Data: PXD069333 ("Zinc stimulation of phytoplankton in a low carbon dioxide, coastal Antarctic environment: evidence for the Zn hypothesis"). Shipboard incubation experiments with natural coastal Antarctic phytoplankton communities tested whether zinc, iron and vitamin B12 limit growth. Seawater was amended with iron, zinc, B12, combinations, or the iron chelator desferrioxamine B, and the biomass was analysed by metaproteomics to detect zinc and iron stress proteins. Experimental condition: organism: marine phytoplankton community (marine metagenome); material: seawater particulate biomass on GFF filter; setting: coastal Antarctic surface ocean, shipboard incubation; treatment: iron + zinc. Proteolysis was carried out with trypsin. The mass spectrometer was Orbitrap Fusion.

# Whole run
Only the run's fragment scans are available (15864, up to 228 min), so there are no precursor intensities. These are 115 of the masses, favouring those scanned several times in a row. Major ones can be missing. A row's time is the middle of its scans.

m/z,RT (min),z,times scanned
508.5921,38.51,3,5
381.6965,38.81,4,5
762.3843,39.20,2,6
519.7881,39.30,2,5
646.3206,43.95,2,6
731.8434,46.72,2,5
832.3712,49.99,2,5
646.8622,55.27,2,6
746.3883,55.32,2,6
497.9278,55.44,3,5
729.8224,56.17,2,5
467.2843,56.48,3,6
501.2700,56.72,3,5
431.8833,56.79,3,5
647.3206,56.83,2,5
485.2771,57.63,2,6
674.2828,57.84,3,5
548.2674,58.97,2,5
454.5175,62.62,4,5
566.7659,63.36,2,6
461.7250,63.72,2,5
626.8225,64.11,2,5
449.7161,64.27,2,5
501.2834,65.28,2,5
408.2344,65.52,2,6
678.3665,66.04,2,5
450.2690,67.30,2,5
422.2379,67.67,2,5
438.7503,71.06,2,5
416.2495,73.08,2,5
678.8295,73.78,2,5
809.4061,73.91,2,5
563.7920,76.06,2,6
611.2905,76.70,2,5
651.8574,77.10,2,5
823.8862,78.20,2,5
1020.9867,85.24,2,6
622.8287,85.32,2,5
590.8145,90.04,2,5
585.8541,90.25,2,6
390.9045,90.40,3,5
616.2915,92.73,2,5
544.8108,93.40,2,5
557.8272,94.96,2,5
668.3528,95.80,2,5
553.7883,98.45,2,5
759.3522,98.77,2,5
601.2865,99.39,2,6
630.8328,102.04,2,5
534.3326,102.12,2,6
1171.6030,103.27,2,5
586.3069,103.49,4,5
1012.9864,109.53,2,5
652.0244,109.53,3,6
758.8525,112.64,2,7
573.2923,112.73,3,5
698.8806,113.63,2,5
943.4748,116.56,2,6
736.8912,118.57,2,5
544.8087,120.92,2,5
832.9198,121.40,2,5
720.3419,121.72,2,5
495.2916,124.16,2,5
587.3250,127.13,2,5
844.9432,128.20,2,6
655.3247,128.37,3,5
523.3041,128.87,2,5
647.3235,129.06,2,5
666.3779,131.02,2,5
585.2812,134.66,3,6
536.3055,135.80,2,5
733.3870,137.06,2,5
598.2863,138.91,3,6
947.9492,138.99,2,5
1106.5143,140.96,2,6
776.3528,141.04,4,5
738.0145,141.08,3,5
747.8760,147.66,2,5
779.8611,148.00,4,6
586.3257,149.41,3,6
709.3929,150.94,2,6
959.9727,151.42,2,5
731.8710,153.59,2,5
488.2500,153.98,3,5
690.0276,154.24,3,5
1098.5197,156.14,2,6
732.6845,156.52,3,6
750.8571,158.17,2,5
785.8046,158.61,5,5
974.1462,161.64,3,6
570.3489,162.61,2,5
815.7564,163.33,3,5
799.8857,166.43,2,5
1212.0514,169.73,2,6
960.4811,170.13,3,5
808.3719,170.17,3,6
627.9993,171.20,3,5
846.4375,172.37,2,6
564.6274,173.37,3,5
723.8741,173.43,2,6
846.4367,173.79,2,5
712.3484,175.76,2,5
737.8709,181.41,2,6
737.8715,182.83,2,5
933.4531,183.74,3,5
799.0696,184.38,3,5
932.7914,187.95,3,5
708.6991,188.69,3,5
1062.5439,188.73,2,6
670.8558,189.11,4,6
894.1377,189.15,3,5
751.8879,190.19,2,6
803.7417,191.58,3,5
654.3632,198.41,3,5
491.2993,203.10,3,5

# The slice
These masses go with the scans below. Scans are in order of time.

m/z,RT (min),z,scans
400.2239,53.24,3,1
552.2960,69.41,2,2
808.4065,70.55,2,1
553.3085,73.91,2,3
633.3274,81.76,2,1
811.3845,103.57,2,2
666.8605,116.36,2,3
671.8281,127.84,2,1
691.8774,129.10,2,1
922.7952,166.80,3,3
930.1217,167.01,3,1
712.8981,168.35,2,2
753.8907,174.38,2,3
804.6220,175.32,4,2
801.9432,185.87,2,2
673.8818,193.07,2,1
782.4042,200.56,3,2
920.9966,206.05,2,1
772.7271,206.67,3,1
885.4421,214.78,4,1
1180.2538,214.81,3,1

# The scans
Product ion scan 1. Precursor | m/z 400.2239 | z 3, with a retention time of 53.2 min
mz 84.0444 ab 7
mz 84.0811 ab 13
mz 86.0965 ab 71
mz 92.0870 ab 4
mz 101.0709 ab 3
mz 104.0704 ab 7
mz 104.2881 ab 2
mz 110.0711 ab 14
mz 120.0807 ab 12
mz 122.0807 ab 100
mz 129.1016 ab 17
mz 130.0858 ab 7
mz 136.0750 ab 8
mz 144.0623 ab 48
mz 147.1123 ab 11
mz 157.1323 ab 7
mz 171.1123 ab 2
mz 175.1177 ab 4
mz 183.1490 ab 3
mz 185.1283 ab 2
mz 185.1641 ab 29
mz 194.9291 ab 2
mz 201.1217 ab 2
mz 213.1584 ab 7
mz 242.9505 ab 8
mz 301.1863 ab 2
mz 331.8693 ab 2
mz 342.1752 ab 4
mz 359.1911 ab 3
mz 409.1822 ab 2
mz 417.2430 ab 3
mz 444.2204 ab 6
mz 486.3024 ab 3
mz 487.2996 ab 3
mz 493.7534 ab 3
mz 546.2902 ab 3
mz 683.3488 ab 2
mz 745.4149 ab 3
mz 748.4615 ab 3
Ranked matches:
1. VIVGFHEAAQK (near certain)
Matched peaks:
84.0444	immonium E-H2O
84.0811	immonium K-NH3
86.0965	immonium L/I
101.0709	immonium Q
110.0711	immonium H
120.0807	immonium F
129.1016	y1-H2O
130.0858	y1-NH3
147.1123	y1
185.1641	a2
213.1584	b2
342.1752	y6++
409.1822	internal-HEAA
417.2430	y4
444.2204	y8++
493.7534	y9++
546.2902	y5
683.3488	y6

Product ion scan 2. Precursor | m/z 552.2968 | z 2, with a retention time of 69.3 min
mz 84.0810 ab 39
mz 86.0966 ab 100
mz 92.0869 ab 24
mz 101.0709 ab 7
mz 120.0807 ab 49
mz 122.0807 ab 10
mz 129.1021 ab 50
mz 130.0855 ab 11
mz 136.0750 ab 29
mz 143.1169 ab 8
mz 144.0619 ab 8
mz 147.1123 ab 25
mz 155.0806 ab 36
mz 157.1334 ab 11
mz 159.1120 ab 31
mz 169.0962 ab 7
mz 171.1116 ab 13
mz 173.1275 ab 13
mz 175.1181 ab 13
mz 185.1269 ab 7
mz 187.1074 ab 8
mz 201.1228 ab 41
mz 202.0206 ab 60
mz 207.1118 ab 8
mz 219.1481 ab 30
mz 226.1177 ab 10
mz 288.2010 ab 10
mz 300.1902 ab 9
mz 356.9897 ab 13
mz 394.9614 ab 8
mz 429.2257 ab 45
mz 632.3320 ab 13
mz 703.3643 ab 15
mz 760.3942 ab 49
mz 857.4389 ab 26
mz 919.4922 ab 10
Ranked matches: no confident match

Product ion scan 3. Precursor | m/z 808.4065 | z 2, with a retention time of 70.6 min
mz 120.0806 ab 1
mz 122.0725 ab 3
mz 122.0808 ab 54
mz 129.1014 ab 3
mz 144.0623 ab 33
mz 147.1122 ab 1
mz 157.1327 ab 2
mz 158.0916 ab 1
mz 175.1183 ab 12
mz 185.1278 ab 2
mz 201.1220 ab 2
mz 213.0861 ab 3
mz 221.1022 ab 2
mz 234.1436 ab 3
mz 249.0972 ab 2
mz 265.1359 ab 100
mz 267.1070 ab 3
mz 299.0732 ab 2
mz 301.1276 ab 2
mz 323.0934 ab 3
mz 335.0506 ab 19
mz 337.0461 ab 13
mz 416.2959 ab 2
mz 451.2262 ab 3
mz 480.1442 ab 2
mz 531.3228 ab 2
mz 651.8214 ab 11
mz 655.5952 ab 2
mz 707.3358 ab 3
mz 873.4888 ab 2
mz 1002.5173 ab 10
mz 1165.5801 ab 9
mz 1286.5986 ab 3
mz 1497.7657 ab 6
Ranked matches: unknown

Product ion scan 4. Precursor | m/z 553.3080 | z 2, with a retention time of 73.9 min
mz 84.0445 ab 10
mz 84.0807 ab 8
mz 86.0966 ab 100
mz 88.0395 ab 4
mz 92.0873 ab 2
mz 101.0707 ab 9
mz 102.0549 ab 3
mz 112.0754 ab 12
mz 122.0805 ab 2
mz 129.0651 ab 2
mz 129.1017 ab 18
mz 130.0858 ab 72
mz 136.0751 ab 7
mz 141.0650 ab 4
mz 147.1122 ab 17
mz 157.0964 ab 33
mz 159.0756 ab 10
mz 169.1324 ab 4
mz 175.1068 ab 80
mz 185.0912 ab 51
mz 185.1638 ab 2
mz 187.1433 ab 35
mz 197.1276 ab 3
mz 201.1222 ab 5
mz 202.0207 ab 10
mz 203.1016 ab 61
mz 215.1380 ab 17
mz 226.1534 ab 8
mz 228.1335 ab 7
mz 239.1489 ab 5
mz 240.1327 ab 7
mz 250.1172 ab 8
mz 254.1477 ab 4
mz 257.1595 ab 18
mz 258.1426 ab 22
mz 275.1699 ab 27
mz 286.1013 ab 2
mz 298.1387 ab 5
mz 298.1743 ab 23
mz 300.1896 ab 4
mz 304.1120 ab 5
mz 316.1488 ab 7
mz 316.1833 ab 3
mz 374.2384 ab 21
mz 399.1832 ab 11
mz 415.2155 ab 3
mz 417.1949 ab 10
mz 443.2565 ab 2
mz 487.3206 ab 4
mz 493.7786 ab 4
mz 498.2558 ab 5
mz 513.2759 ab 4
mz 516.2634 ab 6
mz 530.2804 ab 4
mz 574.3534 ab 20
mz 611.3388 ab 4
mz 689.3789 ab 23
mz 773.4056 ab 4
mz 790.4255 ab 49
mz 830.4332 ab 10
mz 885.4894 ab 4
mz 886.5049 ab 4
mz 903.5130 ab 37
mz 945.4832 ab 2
Ranked matches:
1. TTLTDSLVQK (near certain)
Matched peaks:
84.0445	immonium Q-NH3
84.0807	immonium K-NH3
86.0966	immonium L/I
88.0395	immonium D
101.0707	immonium Q
129.1017	y1-H2O
130.0858	y1-NH3
147.1122	y1
175.1068	a2
185.0912	b2-H2O
187.1433	internal-TL-CO
197.1276	internal-TL-H2O
201.1222	internal-SL
203.1016	b2
215.1380	internal-TL
228.1335	internal-VQ
257.1595	y2-H2O
258.1426	y2-NH3
275.1699	y2
286.1013	internal-TDS-H2O
298.1387	internal-DSL-H2O
298.1743	b3-H2O
300.1896	internal-SLV
304.1120	internal-TDS
316.1488	internal-DSL
316.1833	b3
374.2384	y3
415.2155	internal-DSLV
417.1949	internal-LTDS
443.2565	y8-H2O++
487.3206	y4
493.7786	y9-H2O++
574.3534	y5
689.3789	y6
773.4056	y7-NH3
790.4255	y7
903.5130	y8

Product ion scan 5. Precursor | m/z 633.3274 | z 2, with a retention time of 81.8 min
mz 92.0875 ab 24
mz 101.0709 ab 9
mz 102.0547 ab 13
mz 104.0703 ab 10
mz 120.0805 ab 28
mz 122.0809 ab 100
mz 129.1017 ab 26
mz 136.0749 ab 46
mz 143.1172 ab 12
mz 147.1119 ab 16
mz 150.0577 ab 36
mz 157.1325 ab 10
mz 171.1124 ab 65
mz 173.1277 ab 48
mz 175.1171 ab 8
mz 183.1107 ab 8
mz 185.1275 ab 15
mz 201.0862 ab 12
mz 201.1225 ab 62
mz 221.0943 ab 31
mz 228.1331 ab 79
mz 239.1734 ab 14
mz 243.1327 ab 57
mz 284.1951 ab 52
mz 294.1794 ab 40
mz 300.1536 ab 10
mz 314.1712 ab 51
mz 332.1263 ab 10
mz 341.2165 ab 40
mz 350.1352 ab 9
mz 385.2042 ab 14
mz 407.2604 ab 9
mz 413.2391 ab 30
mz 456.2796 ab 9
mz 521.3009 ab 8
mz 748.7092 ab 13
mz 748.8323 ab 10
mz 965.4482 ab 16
Ranked matches: not identified

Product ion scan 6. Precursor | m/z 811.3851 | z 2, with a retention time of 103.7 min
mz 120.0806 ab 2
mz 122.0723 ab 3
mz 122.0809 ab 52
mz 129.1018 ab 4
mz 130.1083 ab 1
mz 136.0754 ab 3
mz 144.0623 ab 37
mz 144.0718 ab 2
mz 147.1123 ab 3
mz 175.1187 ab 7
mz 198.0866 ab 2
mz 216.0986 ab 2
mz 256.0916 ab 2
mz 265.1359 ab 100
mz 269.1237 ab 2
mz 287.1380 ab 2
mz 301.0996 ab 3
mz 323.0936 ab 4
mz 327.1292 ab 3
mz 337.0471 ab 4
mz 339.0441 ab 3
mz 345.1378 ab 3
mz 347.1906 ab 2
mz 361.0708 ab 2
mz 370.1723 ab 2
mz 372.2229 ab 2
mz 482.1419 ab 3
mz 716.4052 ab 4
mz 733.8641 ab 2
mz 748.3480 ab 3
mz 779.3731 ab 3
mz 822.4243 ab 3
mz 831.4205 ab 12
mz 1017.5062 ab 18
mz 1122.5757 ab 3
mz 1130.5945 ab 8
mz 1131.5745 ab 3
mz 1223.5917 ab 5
Ranked matches:
1. DGTAM[+15.9949]LWDLNEGKR (very likely)
Matched peaks:
175.1187	y1
256.0916	b3-H2O
327.1292	b4-H2O
345.1378	b4
716.4052	y6
831.4205	y7
1017.5062	y8
1130.5945	y9

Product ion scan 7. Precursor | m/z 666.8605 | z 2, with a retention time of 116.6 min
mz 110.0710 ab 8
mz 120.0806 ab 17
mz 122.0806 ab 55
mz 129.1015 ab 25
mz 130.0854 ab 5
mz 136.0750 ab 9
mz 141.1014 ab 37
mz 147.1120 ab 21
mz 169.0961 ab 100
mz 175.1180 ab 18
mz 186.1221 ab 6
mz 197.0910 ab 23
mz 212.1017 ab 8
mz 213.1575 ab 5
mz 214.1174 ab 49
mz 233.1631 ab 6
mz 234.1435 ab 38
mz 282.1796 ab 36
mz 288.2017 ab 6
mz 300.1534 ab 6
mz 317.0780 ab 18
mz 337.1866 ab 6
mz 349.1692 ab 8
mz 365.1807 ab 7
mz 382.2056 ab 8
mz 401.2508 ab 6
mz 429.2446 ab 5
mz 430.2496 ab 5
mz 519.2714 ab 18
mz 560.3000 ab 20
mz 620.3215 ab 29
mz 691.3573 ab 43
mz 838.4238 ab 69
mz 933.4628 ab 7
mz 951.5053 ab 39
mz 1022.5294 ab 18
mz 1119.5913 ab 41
Ranked matches:
1. VNPALFATGIDSK (near certain)
Matched peaks:
120.0806	immonium F
129.1015	y1-H2O
130.0854	y1-NH3
141.1014	internal-PA-CO
147.1120	y1
169.0961	internal-PA
186.1221	a2
197.0910	b2-NH3
212.1017	internal-NP
214.1174	b2
234.1435	y2
282.1796	internal-PAL
349.1692	y3
365.1807	b4-NH3
382.2056	b4
429.2446	internal-PALF
519.2714	y5
560.3000	y11++
620.3215	y6
691.3573	y7
838.4238	y8
951.5053	y9
1119.5913	y11

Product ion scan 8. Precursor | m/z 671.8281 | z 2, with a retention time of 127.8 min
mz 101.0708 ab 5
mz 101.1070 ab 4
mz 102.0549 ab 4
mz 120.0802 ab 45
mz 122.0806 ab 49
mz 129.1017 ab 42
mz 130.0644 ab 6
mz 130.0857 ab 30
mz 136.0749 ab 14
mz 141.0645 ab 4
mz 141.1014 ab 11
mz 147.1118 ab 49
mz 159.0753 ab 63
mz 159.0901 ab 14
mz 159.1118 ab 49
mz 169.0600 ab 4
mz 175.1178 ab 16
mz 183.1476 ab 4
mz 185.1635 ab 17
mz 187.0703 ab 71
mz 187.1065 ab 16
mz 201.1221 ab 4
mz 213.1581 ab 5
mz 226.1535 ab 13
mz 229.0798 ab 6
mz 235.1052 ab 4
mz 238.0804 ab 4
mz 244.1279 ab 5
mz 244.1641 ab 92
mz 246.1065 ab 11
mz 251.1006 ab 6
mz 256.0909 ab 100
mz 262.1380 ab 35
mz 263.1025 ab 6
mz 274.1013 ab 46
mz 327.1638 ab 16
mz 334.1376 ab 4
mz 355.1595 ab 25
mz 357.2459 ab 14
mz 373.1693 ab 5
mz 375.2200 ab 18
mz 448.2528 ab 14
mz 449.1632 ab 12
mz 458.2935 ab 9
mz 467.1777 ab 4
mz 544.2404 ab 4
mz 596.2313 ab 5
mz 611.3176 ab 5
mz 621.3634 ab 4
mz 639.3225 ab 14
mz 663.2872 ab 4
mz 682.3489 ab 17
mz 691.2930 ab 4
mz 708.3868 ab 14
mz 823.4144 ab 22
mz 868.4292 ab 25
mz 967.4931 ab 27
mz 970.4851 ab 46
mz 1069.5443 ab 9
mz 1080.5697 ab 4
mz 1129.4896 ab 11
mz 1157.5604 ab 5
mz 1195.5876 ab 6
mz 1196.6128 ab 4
Ranked matches:
1. DASVFDSYTLPK (near certain)
Matched peaks:
101.1070	immonium K
120.0802	immonium F
129.1017	y1-H2O
130.0857	y1-NH3
136.0749	immonium Y
147.1118	y1
159.0753	a2
159.1118	internal-SV-CO
169.0600	b2-H2O
187.0703	b2
187.1065	internal-SV
226.1535	y2-H2O
235.1052	internal-FD-CO
244.1641	y2
246.1065	a3
251.1006	internal-SY
256.0909	b3-H2O
263.1025	internal-FD
274.1013	b3
355.1595	b4-H2O
357.2459	y3
373.1693	b4
458.2935	y4
467.1777	internal-DSYT
708.3868	y6
823.4144	y7
970.4851	y8
1069.5443	y9

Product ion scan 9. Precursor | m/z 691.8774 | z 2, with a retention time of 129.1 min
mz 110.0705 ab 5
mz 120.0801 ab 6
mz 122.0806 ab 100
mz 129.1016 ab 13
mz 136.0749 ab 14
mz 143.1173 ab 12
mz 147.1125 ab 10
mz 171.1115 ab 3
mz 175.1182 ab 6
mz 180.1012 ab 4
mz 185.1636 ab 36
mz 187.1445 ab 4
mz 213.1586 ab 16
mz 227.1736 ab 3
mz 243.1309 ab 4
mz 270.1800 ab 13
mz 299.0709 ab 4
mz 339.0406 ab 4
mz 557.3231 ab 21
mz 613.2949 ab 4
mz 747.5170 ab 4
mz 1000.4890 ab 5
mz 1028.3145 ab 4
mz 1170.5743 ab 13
Ranked matches: no confident match

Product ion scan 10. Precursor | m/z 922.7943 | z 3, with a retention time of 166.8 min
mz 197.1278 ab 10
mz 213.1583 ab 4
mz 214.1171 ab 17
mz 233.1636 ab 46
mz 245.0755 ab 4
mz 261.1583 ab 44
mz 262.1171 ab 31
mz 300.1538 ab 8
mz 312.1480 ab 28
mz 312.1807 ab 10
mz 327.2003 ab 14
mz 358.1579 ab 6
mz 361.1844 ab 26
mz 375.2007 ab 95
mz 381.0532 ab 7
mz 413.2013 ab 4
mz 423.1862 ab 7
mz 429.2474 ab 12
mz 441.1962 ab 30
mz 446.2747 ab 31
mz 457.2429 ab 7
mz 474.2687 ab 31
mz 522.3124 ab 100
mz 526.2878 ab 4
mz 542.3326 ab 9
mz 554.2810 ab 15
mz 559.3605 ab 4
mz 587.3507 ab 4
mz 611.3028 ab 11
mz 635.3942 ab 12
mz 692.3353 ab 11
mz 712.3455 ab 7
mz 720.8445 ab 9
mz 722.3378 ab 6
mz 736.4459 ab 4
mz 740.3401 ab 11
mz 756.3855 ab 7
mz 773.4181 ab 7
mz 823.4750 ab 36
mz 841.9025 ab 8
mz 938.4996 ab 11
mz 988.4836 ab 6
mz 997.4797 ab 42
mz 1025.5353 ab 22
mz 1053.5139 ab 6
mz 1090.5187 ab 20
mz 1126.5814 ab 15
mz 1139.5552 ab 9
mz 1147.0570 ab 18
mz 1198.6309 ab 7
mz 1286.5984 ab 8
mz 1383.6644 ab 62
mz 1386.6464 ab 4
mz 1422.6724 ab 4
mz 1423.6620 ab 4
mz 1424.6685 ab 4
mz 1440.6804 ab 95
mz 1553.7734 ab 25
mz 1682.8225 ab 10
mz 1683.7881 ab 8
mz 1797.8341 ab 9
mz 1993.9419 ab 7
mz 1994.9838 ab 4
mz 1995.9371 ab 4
Ranked matches:
1. IFNVLGEPVDELGPC[+57.0215]TSDSTLPIHR (near certain)
Matched peaks:
197.1278	internal-PV
213.1583	internal-VL
214.1171	internal-NV
233.1636	a2
245.0755	internal-DE
261.1583	b2
262.1171	internal-FN
300.1538	internal-LGE
312.1807	y2
327.2003	internal-NVL
358.1579	internal-DEL
361.1844	internal-FNV
375.2007	b3
441.1962	internal-EPVD
446.2747	a4
457.2429	b4-NH3
474.2687	b4
522.3124	y4
554.2810	internal-PVDEL
559.3605	a5
587.3507	b5
611.3028	internal-PVDELG
635.3942	y5
692.3353	y12++
720.8445	y13++
736.4459	y6
756.3855	b7-NH3
773.4181	b7
823.4750	y7
841.9025	y15++
938.4996	y8
988.4836	y18-H2O++
997.4797	y18++
1025.5353	y9
1090.5187	y20++
1126.5814	y10
1147.0570	y21++
1286.5984	y11
1383.6644	y12
1422.6724	y13-H2O
1423.6620	y13-NH3
1424.6685	y13-NH3 iso1
1440.6804	y13
1553.7734	y14
1682.8225	y15
1797.8341	y16
1993.9419	y18

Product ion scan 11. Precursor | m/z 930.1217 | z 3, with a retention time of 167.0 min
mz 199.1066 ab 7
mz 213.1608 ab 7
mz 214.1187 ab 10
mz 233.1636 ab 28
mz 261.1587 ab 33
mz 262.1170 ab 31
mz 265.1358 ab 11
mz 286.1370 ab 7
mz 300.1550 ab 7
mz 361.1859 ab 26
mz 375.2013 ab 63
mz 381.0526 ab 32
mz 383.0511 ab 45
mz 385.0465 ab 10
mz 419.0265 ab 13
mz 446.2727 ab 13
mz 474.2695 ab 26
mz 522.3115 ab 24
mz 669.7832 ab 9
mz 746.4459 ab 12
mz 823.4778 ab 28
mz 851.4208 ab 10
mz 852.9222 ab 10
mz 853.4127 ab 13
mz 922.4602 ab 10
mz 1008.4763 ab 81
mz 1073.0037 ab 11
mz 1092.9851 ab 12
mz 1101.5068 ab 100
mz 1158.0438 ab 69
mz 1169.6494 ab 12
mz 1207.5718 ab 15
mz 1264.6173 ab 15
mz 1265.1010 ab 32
Ranked matches:
1. IFNVLGEPVDELGPC[+57.0215]TSDSTLPIHR and a sodium ion in place of a proton (+21.982 Da), position not fixed by the fragments (toss-up)
Matched peaks:
213.1608	internal-VL
214.1187	internal-NV
233.1636	a2
261.1587	b2
262.1170	internal-FN
300.1550	internal-LGE
361.1859	internal-FNV
375.2013	b3
446.2727	a4
474.2695	b4
522.3115	y4
823.4778	y7
1008.4763	y18++
1073.0037	y19++
1092.9851	y20-NH3++
1101.5068	y20++
1158.0438	y21++
1207.5718	y22++
1264.6173	y23++

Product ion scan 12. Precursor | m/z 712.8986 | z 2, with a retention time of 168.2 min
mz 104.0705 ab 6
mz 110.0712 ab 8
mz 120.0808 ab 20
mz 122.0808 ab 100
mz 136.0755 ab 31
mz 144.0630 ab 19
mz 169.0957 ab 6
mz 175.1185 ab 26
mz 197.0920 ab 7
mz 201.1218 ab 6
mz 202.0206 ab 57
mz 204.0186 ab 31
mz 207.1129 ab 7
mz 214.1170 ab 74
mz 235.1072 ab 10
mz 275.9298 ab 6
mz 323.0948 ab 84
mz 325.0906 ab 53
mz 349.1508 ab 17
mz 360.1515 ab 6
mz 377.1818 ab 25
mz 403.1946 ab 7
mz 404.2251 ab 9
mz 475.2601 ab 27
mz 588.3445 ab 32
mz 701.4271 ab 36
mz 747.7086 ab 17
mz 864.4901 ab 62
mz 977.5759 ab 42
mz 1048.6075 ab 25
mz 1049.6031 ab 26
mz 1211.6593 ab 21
Ranked matches:
1. VNYALYLIATGAR (near certain)
Matched peaks:
136.0755	immonium Y
175.1185	y1
197.0920	b2-NH3
207.1129	internal-YA-CO
214.1170	b2
235.1072	internal-YA
349.1508	internal-NYA
360.1515	b3-NH3
377.1818	b3
404.2251	y4
475.2601	y5
588.3445	y6
701.4271	y7
864.4901	y8
977.5759	y9
1048.6075	y10
1049.6031	y10 iso1
1211.6593	y11

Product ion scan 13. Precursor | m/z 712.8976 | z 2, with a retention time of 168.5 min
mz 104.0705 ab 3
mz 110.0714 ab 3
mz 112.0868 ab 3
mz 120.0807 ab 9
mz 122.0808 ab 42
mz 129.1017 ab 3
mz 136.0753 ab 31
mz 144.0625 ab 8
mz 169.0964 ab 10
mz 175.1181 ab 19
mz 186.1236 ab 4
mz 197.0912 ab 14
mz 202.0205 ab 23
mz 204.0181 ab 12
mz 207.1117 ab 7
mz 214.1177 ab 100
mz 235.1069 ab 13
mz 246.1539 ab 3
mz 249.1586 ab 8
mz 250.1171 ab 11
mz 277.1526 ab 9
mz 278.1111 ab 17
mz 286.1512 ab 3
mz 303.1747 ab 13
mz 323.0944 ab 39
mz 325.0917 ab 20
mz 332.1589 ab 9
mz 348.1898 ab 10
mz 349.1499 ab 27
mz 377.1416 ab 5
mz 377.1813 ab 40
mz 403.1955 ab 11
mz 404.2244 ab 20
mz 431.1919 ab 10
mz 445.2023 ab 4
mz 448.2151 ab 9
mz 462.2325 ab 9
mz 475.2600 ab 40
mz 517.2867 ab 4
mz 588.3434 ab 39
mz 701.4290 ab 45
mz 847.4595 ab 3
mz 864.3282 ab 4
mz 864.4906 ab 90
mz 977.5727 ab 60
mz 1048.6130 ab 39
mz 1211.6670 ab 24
Same precursor as scan 12 and at about the same time. Recurring here: scan 12's y4, y5, y6, y7, y8, y9, y10 and y11.
Ranked matches:
1. VNYALYLIATGAR (near certain)
Matched peaks:
112.0868	immonium R-NH3
136.0753	immonium Y
175.1181	y1
186.1236	a2
197.0912	b2-NH3
207.1117	internal-YA-CO
214.1177	b2
235.1069	internal-YA
246.1539	y2
249.1586	internal-LY-CO
250.1171	internal-NY-CO
277.1526	internal-LY
278.1111	internal-NY
286.1512	y3-NH3
303.1747	y3
348.1898	internal-YAL
349.1499	internal-NYA
377.1813	b3
404.2244	y4
431.1919	b4-NH3
448.2151	b4
462.2325	internal-NYAL
475.2600	y5
588.3434	y6
701.4290	y7
847.4595	y8-NH3
864.4906	y8
977.5727	y9
1048.6130	y10
1211.6670	y11

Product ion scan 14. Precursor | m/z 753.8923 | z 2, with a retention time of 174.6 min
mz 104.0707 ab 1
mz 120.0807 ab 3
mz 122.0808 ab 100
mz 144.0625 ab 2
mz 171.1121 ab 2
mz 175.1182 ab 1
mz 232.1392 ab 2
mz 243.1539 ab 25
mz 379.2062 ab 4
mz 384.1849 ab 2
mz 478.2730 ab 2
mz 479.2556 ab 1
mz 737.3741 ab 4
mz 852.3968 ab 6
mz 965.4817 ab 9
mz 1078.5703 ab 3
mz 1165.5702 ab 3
Ranked matches:
1. LGGNSLLDC[+57.0215]VVFGR (near certain)
Matched peaks:
120.0807	immonium F
171.1121	b2
175.1182	y1
232.1392	y2
379.2062	y3
478.2730	y4
737.3741	y6
852.3968	y7
965.4817	y8
1078.5703	y9

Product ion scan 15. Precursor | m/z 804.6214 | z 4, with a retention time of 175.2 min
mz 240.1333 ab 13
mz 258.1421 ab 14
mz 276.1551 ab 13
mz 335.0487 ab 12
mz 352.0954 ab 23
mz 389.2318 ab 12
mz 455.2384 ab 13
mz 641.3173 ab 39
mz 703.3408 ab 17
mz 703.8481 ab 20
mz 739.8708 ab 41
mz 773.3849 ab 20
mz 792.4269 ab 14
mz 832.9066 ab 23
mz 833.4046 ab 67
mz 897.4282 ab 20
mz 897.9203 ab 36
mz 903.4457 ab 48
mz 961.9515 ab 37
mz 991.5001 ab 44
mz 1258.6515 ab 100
Ranked matches:
1. AFVHWYVGEGM[+15.9949]EEGEFSEAREDLAALEK (very likely)
Matched peaks:
258.1421	y2-H2O
276.1551	y2
389.2318	y3
455.2384	b4
641.3173	b5
739.8708	y13++
832.9066	y15++
897.4282	y16++
903.4457	b7
961.9515	y17++

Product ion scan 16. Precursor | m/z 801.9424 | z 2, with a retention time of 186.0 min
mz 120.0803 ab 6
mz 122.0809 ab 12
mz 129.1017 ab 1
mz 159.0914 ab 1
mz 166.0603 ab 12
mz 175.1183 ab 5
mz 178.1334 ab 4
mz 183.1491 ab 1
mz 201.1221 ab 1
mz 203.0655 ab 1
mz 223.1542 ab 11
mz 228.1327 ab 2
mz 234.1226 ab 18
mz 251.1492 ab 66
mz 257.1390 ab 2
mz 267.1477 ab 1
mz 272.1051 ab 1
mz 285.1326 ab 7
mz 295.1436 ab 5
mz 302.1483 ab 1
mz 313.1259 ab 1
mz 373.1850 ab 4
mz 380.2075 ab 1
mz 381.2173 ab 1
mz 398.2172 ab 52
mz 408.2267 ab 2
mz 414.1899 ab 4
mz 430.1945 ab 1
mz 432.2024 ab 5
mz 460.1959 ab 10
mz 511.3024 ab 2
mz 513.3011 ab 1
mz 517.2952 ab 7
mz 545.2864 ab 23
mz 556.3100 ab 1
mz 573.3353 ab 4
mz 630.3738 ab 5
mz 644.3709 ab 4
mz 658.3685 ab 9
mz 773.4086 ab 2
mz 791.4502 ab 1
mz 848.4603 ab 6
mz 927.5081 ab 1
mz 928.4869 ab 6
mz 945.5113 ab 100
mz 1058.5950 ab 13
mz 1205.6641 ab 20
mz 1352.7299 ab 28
Ranked matches:
1. LHFLMIGFAPLTSR (likely)
Matched peaks:
120.0803	immonium F
175.1183	y1
223.1542	a2
251.1492	b2
257.1390	internal-HF-CO
285.1326	internal-HF
373.1850	internal-GFAP
380.2075	b3-H2O
398.2172	b3
511.3024	b4
556.3100	y5-NH3
573.3353	y5
644.3709	y6
848.4603	y8
1205.6641	y11
1352.7299	y12

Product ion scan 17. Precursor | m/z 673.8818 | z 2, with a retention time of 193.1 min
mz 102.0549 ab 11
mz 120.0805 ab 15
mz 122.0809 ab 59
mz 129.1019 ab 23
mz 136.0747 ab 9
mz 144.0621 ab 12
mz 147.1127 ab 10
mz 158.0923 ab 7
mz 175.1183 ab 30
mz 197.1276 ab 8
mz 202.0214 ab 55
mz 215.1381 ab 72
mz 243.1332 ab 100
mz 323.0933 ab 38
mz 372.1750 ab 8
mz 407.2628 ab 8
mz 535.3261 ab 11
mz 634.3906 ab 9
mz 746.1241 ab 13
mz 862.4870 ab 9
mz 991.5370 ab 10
Ranked matches:
1. IELEEVVQFLK (near certain)
Matched peaks:
102.0549	immonium E
120.0805	immonium F
129.1019	y1-H2O
147.1127	y1
215.1381	a2
243.1332	b2
372.1750	internal-ELE
407.2628	y3
535.3261	y4
634.3906	y5
862.4870	y7
991.5370	y8

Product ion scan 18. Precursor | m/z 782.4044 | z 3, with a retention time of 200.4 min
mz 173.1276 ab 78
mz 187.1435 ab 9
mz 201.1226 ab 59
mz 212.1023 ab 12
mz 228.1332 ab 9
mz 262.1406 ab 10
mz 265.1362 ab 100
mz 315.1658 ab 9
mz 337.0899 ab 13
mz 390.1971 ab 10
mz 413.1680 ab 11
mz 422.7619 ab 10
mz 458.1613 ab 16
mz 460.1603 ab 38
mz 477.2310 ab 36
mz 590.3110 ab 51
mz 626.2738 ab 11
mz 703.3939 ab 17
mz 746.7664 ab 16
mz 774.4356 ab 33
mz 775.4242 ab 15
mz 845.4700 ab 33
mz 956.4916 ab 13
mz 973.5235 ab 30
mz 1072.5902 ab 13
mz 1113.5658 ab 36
Ranked matches:
1. SINPDEAVAFGATVQAAILSGADK (very likely)
Matched peaks:
173.1276	a2
201.1226	b2
212.1023	internal-NP
228.1332	internal-IN
262.1406	y2
315.1658	b3
390.1971	y4
413.1680	internal-PDEA
477.2310	y5
590.3110	y6
703.3939	y7
774.4356	y8
845.4700	y9
956.4916	y10-NH3
973.5235	y10
1072.5902	y11

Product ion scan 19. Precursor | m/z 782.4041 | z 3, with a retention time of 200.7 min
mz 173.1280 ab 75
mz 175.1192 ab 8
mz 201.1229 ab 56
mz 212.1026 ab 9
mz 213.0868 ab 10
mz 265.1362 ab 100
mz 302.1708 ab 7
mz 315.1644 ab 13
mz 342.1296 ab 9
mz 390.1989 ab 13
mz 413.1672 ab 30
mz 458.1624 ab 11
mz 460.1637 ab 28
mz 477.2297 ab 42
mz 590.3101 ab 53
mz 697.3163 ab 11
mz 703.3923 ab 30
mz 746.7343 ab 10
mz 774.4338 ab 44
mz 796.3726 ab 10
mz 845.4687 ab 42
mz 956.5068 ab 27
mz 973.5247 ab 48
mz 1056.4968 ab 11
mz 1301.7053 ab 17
The same precursor as scan 18 and at about the same time. Shared peaks include that scan's b3, y4, y5, y6, y7, y8, y9 and y10.
Ranked matches:
1. SINPDEAVAFGATVQAAILSGADK (very likely)
Matched peaks:
173.1280	a2
201.1229	b2
212.1026	internal-NP
213.0868	internal-PD
315.1644	b3
342.1296	internal-PDE
390.1989	y4
413.1672	internal-PDEA
477.2297	y5
590.3101	y6
703.3923	y7
774.4338	y8
845.4687	y9
956.5068	y10-NH3
973.5247	y10
1301.7053	y14

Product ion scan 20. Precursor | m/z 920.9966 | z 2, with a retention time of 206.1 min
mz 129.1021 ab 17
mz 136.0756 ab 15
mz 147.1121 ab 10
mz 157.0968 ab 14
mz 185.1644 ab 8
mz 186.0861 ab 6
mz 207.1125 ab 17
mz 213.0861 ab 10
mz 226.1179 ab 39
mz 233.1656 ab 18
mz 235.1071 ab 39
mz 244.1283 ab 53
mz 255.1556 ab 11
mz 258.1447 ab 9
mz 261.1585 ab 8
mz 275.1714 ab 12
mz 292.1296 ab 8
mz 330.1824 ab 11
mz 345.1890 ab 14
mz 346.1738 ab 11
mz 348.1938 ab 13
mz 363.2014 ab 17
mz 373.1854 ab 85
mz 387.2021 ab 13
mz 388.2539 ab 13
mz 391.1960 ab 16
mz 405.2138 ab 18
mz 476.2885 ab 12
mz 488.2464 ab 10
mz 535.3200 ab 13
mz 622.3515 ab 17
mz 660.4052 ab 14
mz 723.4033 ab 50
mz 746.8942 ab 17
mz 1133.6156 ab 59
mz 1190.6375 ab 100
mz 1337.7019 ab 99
Ranked matches:
1. GVSFIFGPDVVSTFLQK (near certain)
Matched peaks:
129.1021	a2
147.1121	y1
157.0968	b2
207.1125	internal-SF-CO
213.0861	internal-PD
226.1179	b3-H2O
233.1656	internal-FI-CO
235.1071	internal-SF
244.1283	b3
258.1447	y2-NH3
261.1585	internal-FI
275.1714	y2
363.2014	a4
373.1854	b4-H2O
388.2539	y3
391.1960	b4
535.3200	y4
723.4033	y6
1133.6156	y10
1190.6375	y11
1337.7019	y12

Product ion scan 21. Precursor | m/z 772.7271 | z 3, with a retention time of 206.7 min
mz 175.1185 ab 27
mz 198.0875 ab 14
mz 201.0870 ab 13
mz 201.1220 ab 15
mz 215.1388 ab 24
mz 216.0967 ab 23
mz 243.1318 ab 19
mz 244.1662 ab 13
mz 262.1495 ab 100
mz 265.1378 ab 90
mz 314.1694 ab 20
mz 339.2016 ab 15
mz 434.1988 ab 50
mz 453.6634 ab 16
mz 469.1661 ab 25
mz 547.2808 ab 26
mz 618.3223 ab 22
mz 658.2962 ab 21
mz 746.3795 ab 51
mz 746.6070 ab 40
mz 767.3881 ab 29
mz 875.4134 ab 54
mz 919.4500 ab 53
Ranked matches:
1. ELASQELAASINTLEQAIGDSR (very likely)
Matched peaks:
175.1185	y1
198.0875	internal-SQ-H2O
201.1220	internal-SI
215.1388	a2
216.0967	internal-SQ
243.1318	b2
262.1495	y2
265.1378	y5-H2O++
314.1694	b3
434.1988	y4
547.2808	y5
618.3223	y6
658.2962	b6
746.3795	y7
875.4134	y8

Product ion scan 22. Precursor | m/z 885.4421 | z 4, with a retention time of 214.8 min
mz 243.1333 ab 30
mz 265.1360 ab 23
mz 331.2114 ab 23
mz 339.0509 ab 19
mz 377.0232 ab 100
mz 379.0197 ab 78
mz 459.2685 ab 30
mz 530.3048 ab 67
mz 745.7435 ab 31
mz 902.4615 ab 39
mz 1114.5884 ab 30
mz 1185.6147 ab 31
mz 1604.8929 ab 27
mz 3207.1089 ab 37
Ranked matches:
1. LELAQFAELEAFSQFASDLDQATQNQLAQGVR (toss-up)
Matched peaks:
243.1333	b2
331.2114	y3
459.2685	y4
530.3048	y5
902.4615	b8
1114.5884	y10
1185.6147	y11

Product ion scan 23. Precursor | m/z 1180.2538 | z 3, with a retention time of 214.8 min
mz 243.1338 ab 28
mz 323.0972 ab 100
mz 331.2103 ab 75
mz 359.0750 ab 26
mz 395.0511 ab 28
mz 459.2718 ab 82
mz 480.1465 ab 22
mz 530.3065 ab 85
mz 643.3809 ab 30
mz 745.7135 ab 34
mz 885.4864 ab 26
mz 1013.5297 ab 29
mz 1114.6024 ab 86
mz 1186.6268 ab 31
Ranked matches:
1. LELAQFAELEAFSQFASDLDQATQNQLAQGVR (very likely)
Matched peaks:
243.1338	b2
331.2103	y3
459.2718	y4
530.3065	y5
643.3809	y6
885.4864	y8
1013.5297	y9
1114.6024	y10

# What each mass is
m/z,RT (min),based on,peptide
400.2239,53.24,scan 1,VIVGFHEAAQK
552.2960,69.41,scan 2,unlabelled
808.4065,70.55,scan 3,unlabelled
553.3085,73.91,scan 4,TTLTDSLVQK
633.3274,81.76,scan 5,unlabelled
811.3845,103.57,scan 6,DGTAM[+15.9949]LWDLNEGKR
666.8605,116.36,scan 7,VNPALFATGIDSK
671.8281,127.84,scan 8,DASVFDSYTLPK
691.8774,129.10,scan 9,unlabelled
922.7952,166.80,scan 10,IFNVLGEPVDELGPC[+57.0215]TSDSTLPIHR
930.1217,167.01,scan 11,"IFNVLGEPVDELGPC[+57.0215]TSDSTLPIHR plus a sodium ion in place of a proton (+21.982 Da), site not determined (only a guess)"
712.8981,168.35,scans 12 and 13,VNYALYLIATGAR
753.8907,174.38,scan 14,LGGNSLLDC[+57.0215]VVFGR
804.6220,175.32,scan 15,AFVHWYVGEGM[+15.9949]EEGEFSEAREDLAALEK
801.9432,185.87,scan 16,LHFLMIGFAPLTSR (uncertain)
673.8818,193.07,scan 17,IELEEVVQFLK
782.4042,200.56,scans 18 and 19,SINPDEAVAFGATVQAAILSGADK
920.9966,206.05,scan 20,GVSFIFGPDVVSTFLQK
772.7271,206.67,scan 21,ELASQELAASINTLEQAIGDSR
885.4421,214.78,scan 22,LELAQFAELEAFSQFASDLDQATQNQLAQGVR (uncertain)
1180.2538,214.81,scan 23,LELAQFAELEAFSQFASDLDQATQNQLAQGVR